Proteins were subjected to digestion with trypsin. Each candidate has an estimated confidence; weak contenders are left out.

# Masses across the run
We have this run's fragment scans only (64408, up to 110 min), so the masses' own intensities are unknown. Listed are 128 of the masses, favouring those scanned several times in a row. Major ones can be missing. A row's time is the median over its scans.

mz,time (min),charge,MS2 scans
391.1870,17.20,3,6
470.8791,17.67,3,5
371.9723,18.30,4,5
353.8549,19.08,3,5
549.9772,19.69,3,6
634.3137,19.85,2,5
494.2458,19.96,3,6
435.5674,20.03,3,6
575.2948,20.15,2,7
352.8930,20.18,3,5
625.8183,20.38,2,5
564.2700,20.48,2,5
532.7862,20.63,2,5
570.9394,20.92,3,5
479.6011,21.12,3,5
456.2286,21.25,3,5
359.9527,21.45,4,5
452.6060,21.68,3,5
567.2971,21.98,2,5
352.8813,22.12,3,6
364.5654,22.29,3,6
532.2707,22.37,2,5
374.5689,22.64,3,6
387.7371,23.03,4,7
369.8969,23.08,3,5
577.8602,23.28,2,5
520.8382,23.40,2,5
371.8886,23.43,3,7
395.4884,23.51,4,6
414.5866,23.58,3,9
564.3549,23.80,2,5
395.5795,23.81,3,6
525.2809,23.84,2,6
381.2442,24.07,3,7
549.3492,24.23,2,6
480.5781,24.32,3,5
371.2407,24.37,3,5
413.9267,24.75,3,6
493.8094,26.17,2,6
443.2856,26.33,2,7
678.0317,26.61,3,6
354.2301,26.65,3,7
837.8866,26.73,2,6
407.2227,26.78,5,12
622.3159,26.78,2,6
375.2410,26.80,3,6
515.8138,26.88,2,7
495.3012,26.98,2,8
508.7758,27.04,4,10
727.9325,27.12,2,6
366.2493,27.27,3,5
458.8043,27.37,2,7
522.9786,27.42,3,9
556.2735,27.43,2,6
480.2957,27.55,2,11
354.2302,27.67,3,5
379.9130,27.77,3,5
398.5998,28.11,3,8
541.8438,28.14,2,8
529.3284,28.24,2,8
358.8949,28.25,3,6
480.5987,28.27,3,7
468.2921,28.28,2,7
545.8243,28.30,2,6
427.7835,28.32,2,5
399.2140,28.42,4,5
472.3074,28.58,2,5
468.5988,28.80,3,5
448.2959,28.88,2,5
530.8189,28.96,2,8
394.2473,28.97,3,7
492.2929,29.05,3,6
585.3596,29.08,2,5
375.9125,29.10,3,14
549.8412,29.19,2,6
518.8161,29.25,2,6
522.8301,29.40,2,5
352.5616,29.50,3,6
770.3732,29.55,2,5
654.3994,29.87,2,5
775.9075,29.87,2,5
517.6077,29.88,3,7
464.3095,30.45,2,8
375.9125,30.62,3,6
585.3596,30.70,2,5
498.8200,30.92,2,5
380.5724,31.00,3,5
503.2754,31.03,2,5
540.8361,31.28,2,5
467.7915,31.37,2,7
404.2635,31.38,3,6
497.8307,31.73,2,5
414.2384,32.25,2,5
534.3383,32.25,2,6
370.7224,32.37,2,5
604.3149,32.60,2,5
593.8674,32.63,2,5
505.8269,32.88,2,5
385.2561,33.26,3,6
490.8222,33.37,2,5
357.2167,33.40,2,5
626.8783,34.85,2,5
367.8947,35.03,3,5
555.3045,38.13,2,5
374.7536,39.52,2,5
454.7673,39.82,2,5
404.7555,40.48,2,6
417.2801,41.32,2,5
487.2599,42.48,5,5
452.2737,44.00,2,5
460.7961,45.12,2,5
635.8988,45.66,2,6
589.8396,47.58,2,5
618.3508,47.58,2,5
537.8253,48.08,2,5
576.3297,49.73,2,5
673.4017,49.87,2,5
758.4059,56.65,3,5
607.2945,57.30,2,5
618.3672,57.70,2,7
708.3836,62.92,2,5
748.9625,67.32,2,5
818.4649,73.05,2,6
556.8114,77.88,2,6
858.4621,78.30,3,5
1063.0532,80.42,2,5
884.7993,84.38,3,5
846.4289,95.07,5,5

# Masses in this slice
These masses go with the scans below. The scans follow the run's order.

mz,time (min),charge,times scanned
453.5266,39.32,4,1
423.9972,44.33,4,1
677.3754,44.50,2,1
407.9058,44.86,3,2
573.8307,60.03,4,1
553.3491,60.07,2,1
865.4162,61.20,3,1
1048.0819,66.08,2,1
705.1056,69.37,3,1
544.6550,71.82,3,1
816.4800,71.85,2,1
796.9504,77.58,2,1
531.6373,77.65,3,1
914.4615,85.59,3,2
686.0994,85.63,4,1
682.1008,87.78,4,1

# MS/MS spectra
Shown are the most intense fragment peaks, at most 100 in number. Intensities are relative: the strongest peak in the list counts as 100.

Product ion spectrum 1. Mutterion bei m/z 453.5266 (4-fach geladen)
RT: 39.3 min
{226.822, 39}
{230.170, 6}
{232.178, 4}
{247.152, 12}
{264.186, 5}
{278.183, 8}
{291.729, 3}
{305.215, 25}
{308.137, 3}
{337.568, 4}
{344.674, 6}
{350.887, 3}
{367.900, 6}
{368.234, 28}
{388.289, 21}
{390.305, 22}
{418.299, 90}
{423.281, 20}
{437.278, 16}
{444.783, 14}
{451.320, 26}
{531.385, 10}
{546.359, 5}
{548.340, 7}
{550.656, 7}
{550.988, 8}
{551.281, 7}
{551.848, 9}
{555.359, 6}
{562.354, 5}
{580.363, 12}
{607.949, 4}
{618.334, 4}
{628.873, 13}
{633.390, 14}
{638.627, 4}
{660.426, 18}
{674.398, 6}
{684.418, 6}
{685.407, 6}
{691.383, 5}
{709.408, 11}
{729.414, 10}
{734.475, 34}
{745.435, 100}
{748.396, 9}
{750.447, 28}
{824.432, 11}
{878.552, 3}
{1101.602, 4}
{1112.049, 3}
Peak labels:
451.320  y(1)
580.363  y(2)
709.408  y(3)
824.432  y(4)
628.873  y(5)^2+
418.299  b(1)
555.359  b(2)
278.183  b(2)^2+
551.848  b(4)^2+
368.234  b(4)^3+
562.354  y(2)-H2O
390.305  a(1)
305.215  cleaved tag
Putative peptide: (tmtpro)-LHK(tmtpro)DEEK(tmtpro)
Match confidence: 0.99
Other contenders: none

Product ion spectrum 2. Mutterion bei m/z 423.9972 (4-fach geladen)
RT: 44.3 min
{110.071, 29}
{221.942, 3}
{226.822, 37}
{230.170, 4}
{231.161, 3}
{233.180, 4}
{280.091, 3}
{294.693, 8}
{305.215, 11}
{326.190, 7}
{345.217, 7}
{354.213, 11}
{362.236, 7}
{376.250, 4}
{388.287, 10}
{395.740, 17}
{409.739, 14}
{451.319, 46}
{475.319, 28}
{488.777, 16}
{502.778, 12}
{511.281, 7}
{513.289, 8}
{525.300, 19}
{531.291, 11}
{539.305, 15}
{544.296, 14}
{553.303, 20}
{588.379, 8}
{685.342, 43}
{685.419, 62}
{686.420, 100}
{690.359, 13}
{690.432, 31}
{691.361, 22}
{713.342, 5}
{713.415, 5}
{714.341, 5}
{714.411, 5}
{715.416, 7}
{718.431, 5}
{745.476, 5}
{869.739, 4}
Peak labels:
451.319  y(1)
588.379  y(2)
294.693  y(2)^2+
231.161  b(1)^2+
345.217  b(3)^2+
409.739  b(4)^2+
502.778  b(5)^2+
553.303  b(6)^2+
544.296  b(6)-H2O^2+
110.071  H immonium
305.215  cleaved tag
Putative peptide: (tmtpro)-RVEEWTHK(tmtpro)
Match confidence: 0.99
Other contenders: none

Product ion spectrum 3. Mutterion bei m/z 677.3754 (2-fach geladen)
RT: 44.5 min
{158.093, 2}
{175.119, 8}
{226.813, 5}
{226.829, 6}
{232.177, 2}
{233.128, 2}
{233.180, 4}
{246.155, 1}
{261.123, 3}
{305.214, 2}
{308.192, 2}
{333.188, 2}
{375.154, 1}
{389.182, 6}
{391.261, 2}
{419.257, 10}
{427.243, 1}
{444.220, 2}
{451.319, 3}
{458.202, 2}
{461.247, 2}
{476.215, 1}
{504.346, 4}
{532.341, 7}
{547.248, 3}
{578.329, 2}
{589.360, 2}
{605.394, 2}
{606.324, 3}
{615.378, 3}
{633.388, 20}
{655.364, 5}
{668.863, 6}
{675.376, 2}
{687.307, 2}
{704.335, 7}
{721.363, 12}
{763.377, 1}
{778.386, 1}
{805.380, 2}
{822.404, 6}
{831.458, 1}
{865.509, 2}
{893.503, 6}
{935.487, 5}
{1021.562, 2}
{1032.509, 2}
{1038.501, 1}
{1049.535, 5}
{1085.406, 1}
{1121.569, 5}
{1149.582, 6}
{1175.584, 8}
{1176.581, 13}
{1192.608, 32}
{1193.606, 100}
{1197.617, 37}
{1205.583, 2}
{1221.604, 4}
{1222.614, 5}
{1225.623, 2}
Peak labels:
175.119  y(1)
246.155  y(2)
333.188  y(3)
461.247  y(4)
721.363  y(6)
822.404  y(7)
935.487  y(8)
419.257  b(1)
532.341  b(2)
633.388  b(3)
893.503  b(5)
1021.562  b(6)
158.093  y(1)-NH3
444.220  y(4)-NH3
704.335  y(6)-NH3
805.380  y(7)-NH3
615.378  b(3)-H2O
391.261  a(1)
504.346  a(2)
605.394  a(3)
865.509  a(5)
668.863  precursor-NH3^2+
389.182  int. PYQ
476.215  int. PYQS
547.248  int. PYQSA
305.214  cleaved tag
Putative peptide: (tmtpro)-NLTPYQSAR
Match confidence: 0.99
Other contenders: none

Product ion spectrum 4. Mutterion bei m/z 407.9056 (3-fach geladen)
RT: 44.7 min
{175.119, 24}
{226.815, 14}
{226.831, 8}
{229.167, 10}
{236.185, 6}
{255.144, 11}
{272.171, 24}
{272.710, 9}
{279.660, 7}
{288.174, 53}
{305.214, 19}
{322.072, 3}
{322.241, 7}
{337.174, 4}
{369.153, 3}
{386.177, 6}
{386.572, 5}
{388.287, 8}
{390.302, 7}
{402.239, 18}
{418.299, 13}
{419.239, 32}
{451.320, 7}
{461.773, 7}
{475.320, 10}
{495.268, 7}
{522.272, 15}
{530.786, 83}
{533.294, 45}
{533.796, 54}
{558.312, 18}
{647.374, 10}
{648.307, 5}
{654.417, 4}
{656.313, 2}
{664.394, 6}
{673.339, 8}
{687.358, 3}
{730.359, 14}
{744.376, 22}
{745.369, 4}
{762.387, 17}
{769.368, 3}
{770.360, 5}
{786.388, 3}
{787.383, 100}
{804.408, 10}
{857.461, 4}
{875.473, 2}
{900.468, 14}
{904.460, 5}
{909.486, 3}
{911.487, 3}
Peak labels:
175.119  y(1)
272.171  y(2)
419.239  y(3)
288.174  y(4)^2+
804.408  y(7)
418.299  b(1)
475.320  b(2)
647.374  b(4)
402.239  b(5)^2+
255.144  y(2)-NH3
558.312  y(4)-NH3
279.660  y(4)-NH3^2+
673.339  y(5)-NH3
337.174  y(5)-NH3^2+
730.359  y(6)-NH3
787.383  y(7)-NH3
390.302  a(1)
386.177  int. GGDR
305.214  cleaved tag
Putative peptide: (tmtpro)-IGGDRFPR
Match confidence: 0.99
Other contenders: none

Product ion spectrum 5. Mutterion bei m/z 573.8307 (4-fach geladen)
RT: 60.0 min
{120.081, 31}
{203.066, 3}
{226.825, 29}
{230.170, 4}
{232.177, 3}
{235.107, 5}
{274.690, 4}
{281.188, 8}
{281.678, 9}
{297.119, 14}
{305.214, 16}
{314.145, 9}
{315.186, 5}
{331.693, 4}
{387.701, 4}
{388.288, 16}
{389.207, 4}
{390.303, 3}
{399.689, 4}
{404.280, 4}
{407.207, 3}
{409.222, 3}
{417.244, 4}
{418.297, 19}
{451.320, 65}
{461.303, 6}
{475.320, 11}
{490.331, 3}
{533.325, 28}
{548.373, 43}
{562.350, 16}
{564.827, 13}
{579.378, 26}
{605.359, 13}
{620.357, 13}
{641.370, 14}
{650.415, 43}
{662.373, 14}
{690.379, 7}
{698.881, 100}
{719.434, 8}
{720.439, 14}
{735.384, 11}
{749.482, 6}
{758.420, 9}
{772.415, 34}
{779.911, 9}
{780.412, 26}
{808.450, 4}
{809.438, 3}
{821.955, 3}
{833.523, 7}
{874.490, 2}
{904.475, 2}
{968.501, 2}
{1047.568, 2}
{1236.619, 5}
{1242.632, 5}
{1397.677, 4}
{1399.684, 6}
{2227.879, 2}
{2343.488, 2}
Peak labels:
451.320  y(1)
579.378  y(2)
650.415  y(3)
749.482  y(4)
418.297  b(1)
533.325  b(2)
620.357  b(3)
735.384  b(4)
641.370  b(7)^2+
698.881  b(8)^2+
772.415  b(9)^2+
821.955  b(10)^2+
562.350  y(2)-NH3
281.678  y(2)-NH3^2+
390.303  a(1)
203.066  int. DS
490.331  int. GK(tmtpro)
605.359  int. GK(tmtpro)D
120.081  F immonium
305.214  cleaved tag
Putative peptide: (tmtpro)-LDSN(deam)GGK(tmtpro)DFVAQK(tmtpro)
Match confidence: 0.99
Other contenders: none

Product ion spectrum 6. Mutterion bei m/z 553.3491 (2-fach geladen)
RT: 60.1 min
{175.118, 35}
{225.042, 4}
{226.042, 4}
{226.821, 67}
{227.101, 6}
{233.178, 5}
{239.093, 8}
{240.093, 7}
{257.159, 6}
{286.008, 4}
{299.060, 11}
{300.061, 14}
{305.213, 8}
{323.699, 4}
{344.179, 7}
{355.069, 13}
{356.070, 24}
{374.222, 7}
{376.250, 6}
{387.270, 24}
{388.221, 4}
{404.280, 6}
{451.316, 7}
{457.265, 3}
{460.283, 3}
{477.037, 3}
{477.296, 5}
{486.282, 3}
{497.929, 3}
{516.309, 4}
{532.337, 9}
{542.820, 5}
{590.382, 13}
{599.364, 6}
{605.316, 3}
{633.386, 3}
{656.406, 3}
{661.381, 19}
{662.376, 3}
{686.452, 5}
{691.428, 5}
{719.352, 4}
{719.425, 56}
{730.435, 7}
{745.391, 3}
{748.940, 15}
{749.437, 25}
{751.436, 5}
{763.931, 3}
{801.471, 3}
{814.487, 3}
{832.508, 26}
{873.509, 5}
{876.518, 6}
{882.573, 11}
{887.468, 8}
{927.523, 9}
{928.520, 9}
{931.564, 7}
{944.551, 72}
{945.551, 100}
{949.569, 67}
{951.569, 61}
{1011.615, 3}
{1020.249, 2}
Peak labels:
175.118  y(1)
387.270  y(3)
516.309  y(4)
730.435  y(6)
376.250  b(1)
477.296  b(2)
590.382  b(3)
719.425  b(4)
832.508  b(5)
931.564  b(6)
257.159  y(2)-NH3
814.487  b(5)-H2O
691.428  a(4)
344.179  int. TLE
457.265  int. TLEL
305.213  cleaved tag
Putative peptide: (tmtpro)-ATLELVR
Match confidence: 0.98
Other contenders: none

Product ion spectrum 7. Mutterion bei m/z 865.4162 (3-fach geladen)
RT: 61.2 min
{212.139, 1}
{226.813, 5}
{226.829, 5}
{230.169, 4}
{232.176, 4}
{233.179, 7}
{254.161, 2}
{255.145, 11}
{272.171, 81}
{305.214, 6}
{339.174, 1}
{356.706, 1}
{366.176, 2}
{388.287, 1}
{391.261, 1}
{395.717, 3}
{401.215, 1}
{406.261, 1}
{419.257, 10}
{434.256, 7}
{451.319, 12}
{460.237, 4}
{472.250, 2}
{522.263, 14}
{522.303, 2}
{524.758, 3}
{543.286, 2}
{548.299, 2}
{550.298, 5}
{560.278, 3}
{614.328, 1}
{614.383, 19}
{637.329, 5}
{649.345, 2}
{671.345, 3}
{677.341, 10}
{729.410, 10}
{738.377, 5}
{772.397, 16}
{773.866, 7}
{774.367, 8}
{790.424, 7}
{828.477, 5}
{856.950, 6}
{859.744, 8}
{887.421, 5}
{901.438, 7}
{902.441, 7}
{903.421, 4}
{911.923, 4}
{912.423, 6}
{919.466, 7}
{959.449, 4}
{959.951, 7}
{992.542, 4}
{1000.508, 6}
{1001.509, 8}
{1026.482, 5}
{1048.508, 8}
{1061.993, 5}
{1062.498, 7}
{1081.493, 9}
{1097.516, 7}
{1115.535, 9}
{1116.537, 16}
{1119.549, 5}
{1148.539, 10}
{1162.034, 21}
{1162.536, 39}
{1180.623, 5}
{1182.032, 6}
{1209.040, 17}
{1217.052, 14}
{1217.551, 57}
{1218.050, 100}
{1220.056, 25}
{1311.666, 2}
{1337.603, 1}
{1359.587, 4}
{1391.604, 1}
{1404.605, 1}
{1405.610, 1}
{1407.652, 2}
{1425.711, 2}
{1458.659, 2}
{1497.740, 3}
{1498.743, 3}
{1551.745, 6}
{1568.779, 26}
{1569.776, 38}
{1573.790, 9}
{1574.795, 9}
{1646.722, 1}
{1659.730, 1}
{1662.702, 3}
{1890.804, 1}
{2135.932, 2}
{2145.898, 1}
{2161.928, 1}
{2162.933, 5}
Peak labels:
272.171  y(2)
401.215  y(3)
472.250  y(4)
543.286  y(5)
614.328  y(6)
671.345  y(7)
772.397  y(8)
887.421  y(9)
522.263  y(10)^2+
773.866  y(15)^2+
959.449  y(18)^2+
434.256  b(1)
548.299  b(2)
677.341  b(3)
790.424  b(4)
919.466  b(5)
1048.508  b(6)
1119.549  b(7)
911.923  b(13)^2+
1026.482  b(16)^2+
1061.993  b(17)^2+
1097.516  b(18)^2+
1162.034  b(19)^2+
254.161  y(2)-H2O
255.145  y(2)-NH3
1359.587  y(13)-NH3
1458.659  y(14)-NH3
902.441  b(5)-NH3
406.261  a(1)
649.345  a(3)
859.744  precursor-NH3^3+
305.214  cleaved tag
774.367  y(15)^2+ M+1
912.423  b(13)^2+ M+1
959.951  y(18)^2+ M+1
1062.498  b(17)^2+ M+1
1162.536  b(19)^2+ M+1
Putative peptide: (tmtpro)-ENELEEAVMSDRDTGAAAEPR
Match confidence: 0.99
Other contenders: none

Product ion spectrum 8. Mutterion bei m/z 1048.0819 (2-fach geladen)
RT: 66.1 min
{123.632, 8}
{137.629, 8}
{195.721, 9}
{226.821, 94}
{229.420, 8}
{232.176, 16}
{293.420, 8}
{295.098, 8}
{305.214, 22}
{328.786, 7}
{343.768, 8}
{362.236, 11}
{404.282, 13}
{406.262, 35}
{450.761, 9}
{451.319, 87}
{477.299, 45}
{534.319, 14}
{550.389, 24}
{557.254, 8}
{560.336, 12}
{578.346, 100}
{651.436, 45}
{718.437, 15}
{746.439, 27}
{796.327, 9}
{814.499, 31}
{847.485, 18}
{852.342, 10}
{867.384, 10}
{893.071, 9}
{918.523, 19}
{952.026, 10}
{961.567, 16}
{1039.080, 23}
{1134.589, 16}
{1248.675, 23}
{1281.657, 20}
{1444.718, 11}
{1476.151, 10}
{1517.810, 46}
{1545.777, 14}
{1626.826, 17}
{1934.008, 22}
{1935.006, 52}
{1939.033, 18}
Peak labels:
451.319  y(1)
550.389  y(2)
651.436  y(3)
814.499  y(4)
961.567  y(5)
1248.675  y(8)
1517.810  y(11)
406.262  b(1)
477.299  b(2)
578.346  b(3)
746.439  b(5)
847.485  b(6)
918.523  b(7)
1134.589  b(9)
1281.657  b(10)
1444.718  b(11)
1545.777  b(12)
560.336  b(3)-H2O
1626.826  b(13)-H2O
718.437  a(5)
1039.080  precursor-H2O^2+
557.254  int. PATASQ(deam)
305.214  cleaved tag
Putative peptide: (tmtpro)-TATPATASQ(deam)FYTVK(tmtpro)
Match confidence: 0.98
Other contenders: none

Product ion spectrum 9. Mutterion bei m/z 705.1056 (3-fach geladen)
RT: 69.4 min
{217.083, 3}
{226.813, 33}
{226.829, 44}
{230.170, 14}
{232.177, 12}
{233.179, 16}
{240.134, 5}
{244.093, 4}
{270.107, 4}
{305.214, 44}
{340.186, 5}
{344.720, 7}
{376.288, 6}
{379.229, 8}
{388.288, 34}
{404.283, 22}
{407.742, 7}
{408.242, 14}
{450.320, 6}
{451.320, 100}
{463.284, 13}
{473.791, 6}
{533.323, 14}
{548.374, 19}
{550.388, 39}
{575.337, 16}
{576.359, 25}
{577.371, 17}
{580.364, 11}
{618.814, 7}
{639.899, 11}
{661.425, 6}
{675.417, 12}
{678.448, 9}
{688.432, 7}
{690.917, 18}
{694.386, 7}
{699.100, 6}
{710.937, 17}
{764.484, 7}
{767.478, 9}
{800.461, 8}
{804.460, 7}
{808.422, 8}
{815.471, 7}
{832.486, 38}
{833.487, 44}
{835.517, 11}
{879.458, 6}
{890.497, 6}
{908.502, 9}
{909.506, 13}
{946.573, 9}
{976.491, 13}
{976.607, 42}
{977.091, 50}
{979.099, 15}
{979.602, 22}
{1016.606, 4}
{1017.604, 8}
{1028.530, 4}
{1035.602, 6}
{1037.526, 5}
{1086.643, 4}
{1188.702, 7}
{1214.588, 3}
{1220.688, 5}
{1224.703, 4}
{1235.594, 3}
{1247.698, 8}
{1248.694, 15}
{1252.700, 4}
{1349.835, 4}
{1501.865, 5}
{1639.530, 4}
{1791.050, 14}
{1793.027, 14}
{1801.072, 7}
Peak labels:
451.320  y(1)
580.364  y(2)
764.484  y(4)
835.517  y(5)
1035.602  y(7)
404.283  b(1)
533.323  b(2)
639.899  b(6)^2+
1349.835  b(7)
675.417  b(7)^2+
710.937  b(8)^2+
767.478  b(9)^2+
376.288  a(1)
699.100  precursor-H2O^3+
305.214  cleaved tag
Putative peptide: (tmtpro)-VELK(tmtpro)AEAALEK(tmtpro)
Match confidence: 0.99
Other contenders: none

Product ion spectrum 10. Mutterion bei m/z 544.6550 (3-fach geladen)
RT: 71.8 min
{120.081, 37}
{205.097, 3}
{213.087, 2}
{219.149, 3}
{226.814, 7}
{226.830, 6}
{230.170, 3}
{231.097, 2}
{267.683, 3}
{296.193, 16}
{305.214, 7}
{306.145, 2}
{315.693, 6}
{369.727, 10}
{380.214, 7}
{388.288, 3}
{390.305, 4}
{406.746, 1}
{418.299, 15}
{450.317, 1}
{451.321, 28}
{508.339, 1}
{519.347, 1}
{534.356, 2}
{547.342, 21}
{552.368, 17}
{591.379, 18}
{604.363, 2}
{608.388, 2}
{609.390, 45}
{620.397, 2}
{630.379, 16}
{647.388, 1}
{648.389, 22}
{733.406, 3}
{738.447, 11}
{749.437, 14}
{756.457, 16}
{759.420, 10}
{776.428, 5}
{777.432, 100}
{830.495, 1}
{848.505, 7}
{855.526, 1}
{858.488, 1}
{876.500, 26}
Peak labels:
451.321  y(1)
552.368  y(2)
609.390  y(3)
756.457  y(4)
855.526  y(5)
418.299  b(1)
547.342  b(2)
648.389  b(3)
777.432  b(4)
876.500  b(5)
534.356  y(2)-H2O
267.683  y(2)-H2O^2+
591.379  y(3)-H2O
296.193  y(3)-H2O^2+
738.447  y(4)-H2O
369.727  y(4)-H2O^2+
630.379  b(3)-H2O
759.420  b(4)-H2O
858.488  b(5)-H2O
390.305  a(1)
519.347  a(2)
620.397  a(3)
749.437  a(4)
848.505  a(5)
205.097  int. FG
213.087  int. ET-H2O
231.097  int. ET
306.145  int. FGT
120.081  F immonium
305.214  cleaved tag
Putative peptide: (tmtpro)-LETEVFGTK(tmtpro)
Match confidence: 0.99
Other contenders: none

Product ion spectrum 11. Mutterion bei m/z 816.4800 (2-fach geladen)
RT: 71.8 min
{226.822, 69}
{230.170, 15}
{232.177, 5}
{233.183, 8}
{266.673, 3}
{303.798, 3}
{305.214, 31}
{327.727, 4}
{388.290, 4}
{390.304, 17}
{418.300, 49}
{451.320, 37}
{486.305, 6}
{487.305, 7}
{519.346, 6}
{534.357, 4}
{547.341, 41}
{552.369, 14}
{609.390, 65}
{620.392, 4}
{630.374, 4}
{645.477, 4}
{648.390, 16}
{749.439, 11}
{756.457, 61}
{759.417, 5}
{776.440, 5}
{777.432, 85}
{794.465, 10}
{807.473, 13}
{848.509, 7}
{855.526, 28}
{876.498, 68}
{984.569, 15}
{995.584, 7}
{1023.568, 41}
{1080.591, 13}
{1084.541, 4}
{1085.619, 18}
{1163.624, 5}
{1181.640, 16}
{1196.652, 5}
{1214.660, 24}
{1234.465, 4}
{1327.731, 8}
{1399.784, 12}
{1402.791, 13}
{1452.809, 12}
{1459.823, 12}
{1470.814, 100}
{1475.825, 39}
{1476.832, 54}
The same neutral mass as scan 10, in a different charge state and at about the same time. The peaks in common include that scan's b(3), b(4), b(5), y(1), y(2), y(3), y(4) and y(5).
Peak labels:
451.320  y(1)
552.369  y(2)
609.390  y(3)
756.457  y(4)
855.526  y(5)
984.569  y(6)
1085.619  y(7)
1214.660  y(8)
418.300  b(1)
547.341  b(2)
648.390  b(3)
777.432  b(4)
876.498  b(5)
1023.568  b(6)
1080.591  b(7)
1181.640  b(8)
534.357  y(2)-H2O
1196.652  y(8)-H2O
630.374  b(3)-H2O
759.417  b(4)-H2O
1163.624  b(8)-H2O
390.304  a(1)
519.346  a(2)
620.392  a(3)
749.439  a(4)
848.509  a(5)
807.473  precursor-H2O^2+
305.214  cleaved tag
Putative peptide: (tmtpro)-LETEVFGTK(tmtpro)
Match confidence: 0.99
Other contenders: none

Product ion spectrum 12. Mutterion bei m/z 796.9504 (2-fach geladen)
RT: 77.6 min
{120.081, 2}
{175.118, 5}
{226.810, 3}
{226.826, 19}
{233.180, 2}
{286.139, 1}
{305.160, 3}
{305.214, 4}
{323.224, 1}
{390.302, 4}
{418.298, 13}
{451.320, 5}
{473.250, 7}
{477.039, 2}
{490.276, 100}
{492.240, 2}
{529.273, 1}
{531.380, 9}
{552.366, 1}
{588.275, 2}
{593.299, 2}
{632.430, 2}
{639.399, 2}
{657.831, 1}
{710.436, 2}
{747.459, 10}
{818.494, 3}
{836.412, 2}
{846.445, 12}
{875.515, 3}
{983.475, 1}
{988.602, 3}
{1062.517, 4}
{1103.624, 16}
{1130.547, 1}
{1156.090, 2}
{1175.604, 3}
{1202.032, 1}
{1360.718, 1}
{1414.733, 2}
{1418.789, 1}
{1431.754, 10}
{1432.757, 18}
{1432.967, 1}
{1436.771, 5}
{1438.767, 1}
Peak labels:
175.118  y(1)
490.276  y(4)
846.445  y(8)
1062.517  y(10)
1175.604  y(11)
418.298  b(1)
531.380  b(2)
632.430  b(3)
747.459  b(4)
818.494  b(5)
875.515  b(6)
988.602  b(7)
1103.624  b(8)
1418.789  b(11)
305.160  y(2)-NH3
473.250  y(4)-NH3
588.275  y(5)-NH3
390.302  a(1)
286.139  int. GID
120.081  F immonium
305.214  cleaved tag
Putative peptide: (tmtpro)-LITDAGIDPAFR
Match confidence: 0.99
Other contenders: none

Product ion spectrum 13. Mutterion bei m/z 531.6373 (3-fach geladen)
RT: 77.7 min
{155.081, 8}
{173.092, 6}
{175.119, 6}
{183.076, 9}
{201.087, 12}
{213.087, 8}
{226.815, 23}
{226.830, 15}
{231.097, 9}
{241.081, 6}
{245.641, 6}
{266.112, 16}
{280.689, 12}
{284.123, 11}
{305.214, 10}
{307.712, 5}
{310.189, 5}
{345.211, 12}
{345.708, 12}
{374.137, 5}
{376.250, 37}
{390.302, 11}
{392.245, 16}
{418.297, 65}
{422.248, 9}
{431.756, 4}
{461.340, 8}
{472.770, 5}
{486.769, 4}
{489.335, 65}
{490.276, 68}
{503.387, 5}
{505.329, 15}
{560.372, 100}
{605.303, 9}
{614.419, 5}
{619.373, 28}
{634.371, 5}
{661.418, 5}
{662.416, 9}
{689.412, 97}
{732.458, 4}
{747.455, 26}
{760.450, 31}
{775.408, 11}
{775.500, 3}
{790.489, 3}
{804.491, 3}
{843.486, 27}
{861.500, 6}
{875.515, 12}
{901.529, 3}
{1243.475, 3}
Same neutral mass as scan 12, in a different charge state and at about the same time. Recurring here: scan 12's b(1), b(4), b(6), y(1) and y(4).
Peak labels:
175.119  y(1)
490.276  y(4)
245.641  y(4)^2+
605.303  y(5)
775.408  y(7)
418.297  b(1)
747.455  b(4)
875.515  b(6)
614.419  b(3)-H2O
390.302  a(1)
503.387  a(2)
284.123  int. DPA
305.214  cleaved tag
Putative peptide: (tmtpro)-LITDAGIDPAFR
Match confidence: 0.99
Other contenders: none

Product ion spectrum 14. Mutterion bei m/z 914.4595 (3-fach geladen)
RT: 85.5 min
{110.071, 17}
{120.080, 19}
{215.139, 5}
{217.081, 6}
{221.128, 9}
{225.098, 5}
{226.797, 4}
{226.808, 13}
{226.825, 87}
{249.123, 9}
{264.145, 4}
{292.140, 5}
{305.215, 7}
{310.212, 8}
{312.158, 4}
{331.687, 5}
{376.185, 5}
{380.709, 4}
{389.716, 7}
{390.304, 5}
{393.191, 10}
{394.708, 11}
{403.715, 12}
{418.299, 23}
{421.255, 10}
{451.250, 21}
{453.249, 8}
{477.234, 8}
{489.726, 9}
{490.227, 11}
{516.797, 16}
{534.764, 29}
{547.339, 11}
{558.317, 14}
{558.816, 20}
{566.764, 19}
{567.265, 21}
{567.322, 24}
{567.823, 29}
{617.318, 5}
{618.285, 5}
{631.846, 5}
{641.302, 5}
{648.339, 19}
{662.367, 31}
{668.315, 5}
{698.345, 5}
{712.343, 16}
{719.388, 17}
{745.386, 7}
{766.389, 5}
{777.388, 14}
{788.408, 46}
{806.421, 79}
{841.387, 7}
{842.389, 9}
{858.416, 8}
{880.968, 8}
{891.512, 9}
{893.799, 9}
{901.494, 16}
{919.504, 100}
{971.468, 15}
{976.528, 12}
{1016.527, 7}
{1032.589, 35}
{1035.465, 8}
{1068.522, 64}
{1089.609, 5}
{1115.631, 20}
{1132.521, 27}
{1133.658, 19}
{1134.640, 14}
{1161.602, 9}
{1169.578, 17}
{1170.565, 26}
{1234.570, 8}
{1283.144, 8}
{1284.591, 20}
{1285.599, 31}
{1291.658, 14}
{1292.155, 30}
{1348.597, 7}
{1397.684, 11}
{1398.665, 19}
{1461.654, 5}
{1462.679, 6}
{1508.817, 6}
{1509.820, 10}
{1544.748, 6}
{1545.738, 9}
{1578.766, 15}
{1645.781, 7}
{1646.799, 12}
Peak labels:
393.191  y(3)
641.302  y(5)
712.343  y(6)
841.387  y(7)
489.726  y(8)^2+
1035.465  y(9)
1132.521  y(10)
566.764  y(10)^2+
1348.597  y(12)
418.299  b(1)
547.339  b(2)
662.367  b(3)
719.388  b(4)
806.421  b(5)
919.504  b(6)
1032.589  b(7)
1508.817  b(11)
777.388  y(7)-CH4SO
971.468  y(9)-CH4SO
1068.522  y(10)-CH4SO
534.764  y(10)-CH4SO^2+
1284.591  y(12)-CH4SO
1397.684  y(13)-CH4SO
1544.748  y(14)-CH4SO
788.408  b(5)-H2O
901.494  b(6)-H2O
1115.631  b(8)-H2O
390.304  a(1)
891.512  a(6)
292.140  int. PGH
376.185  int. FLD
477.234  int. TFLD
110.071  H immonium
120.080  F immonium
305.215  cleaved tag
490.227  y(8)^2+ M+1
567.265  y(10)^2+ M+1
1285.599  y(12)-CH4SO M+1
1509.820  b(11) M+1
1545.738  y(14)-CH4SO M+1
Putative peptide: (tmtpro)-IEDGSLITFLDTPGHEAFTAM(ox)R
Match confidence: 0.65
Other contenders: (tmtpro)-LEDGSLITFLDTPGHEAFTAM(ox)R, 0.35

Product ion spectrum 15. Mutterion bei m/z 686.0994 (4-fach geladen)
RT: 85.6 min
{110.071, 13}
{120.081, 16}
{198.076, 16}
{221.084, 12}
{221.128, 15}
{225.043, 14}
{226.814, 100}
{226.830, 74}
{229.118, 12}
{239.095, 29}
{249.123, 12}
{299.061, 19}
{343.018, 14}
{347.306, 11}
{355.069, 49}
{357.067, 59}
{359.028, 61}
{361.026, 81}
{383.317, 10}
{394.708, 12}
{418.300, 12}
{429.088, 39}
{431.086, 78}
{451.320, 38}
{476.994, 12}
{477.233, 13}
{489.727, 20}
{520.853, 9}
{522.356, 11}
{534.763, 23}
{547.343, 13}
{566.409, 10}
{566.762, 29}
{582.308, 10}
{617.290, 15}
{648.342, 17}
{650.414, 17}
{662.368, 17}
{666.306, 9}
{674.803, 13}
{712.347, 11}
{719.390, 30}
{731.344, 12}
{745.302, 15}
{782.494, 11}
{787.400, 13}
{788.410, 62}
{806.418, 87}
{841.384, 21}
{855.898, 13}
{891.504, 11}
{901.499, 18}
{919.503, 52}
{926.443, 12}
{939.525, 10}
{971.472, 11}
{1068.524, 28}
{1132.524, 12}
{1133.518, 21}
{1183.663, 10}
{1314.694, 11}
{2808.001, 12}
Peak labels:
712.347  y(6)
841.384  y(7)
489.727  y(8)^2+
1132.524  y(10)
566.762  y(10)^2+
617.290  y(11)^2+
674.803  y(12)^2+
731.344  y(13)^2+
418.300  b(1)
547.343  b(2)
662.368  b(3)
719.390  b(4)
806.418  b(5)
919.503  b(6)
648.342  y(6)-CH4SO
971.472  y(9)-CH4SO
1068.524  y(10)-CH4SO
534.763  y(10)-CH4SO^2+
788.410  b(5)-H2O
901.499  b(6)-H2O
477.233  int. TFLD
110.071  H immonium
120.081  F immonium
Putative peptide: (tmtpro)-IEDGSLITFLDTPGHEAFTAM(ox)R
Match confidence: 0.65
Other contenders: (tmtpro)-LEDGSLITFLDTPGHEAFTAM(ox)R, 0.35

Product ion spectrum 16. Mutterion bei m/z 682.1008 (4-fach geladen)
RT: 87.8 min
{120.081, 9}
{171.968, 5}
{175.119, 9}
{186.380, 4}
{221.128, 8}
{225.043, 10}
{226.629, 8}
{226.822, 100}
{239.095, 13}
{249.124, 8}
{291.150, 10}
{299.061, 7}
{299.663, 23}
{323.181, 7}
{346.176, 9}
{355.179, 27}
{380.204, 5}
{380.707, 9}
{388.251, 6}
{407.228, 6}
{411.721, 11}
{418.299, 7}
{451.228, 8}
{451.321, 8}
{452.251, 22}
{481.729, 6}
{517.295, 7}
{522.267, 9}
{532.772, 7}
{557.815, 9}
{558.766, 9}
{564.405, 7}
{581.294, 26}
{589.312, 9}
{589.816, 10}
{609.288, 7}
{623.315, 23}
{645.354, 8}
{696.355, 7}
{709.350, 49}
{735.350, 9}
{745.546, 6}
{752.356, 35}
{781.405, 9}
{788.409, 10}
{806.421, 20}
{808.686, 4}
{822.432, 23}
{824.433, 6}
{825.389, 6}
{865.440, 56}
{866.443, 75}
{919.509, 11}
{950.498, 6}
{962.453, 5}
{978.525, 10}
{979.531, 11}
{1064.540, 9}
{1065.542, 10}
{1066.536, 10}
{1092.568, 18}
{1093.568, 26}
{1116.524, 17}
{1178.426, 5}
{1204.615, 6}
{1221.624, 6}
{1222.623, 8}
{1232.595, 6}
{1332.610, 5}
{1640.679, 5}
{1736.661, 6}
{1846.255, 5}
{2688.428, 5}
Peak labels:
175.119  y(1)
696.355  y(6)
825.389  y(7)
962.453  y(8)
481.729  y(8)^2+
1116.524  y(10)
558.766  y(10)^2+
609.288  y(11)^2+
1332.610  y(12)
418.299  b(1)
806.421  b(5)
919.509  b(6)
788.409  b(5)-H2O
120.081  F immonium
Putative peptide: (tmtpro)-IEDGSLITFLDTPGHEAFTAMR
Match confidence: 0.60
Other contenders: (tmtpro)-LEDGSLITFLDTPGHEAFTAMR, 0.30

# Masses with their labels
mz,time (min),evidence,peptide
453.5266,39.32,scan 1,(tmtpro)-LHK(tmtpro)DEEK(tmtpro)
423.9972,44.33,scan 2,(tmtpro)-RVEEWTHK(tmtpro)
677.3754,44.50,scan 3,(tmtpro)-NLTPYQSAR
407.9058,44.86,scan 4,(tmtpro)-IGGDRFPR
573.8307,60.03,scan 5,(tmtpro)-LDSN(deam)GGK(tmtpro)DFVAQK(tmtpro)
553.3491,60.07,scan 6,(tmtpro)-ATLELVR
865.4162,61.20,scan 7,(tmtpro)-ENELEEAVMSDRDTGAAAEPR
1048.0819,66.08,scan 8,(tmtpro)-TATPATASQ(deam)FYTVK(tmtpro)
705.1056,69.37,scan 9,(tmtpro)-VELK(tmtpro)AEAALEK(tmtpro)
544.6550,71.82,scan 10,(tmtpro)-LETEVFGTK(tmtpro)
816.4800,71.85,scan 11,(tmtpro)-LETEVFGTK(tmtpro)
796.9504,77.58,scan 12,(tmtpro)-LITDAGIDPAFR
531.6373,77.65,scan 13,(tmtpro)-LITDAGIDPAFR
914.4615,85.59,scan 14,(tmtpro)-IEDGSLITFLDTPGHEAFTAM(ox)R (I or L uncertain)
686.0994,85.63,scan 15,(tmtpro)-IEDGSLITFLDTPGHEAFTAM(ox)R (I or L uncertain)
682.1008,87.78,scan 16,(tmtpro)-IEDGSLITFLDTPGHEAFTAMR (I or L uncertain)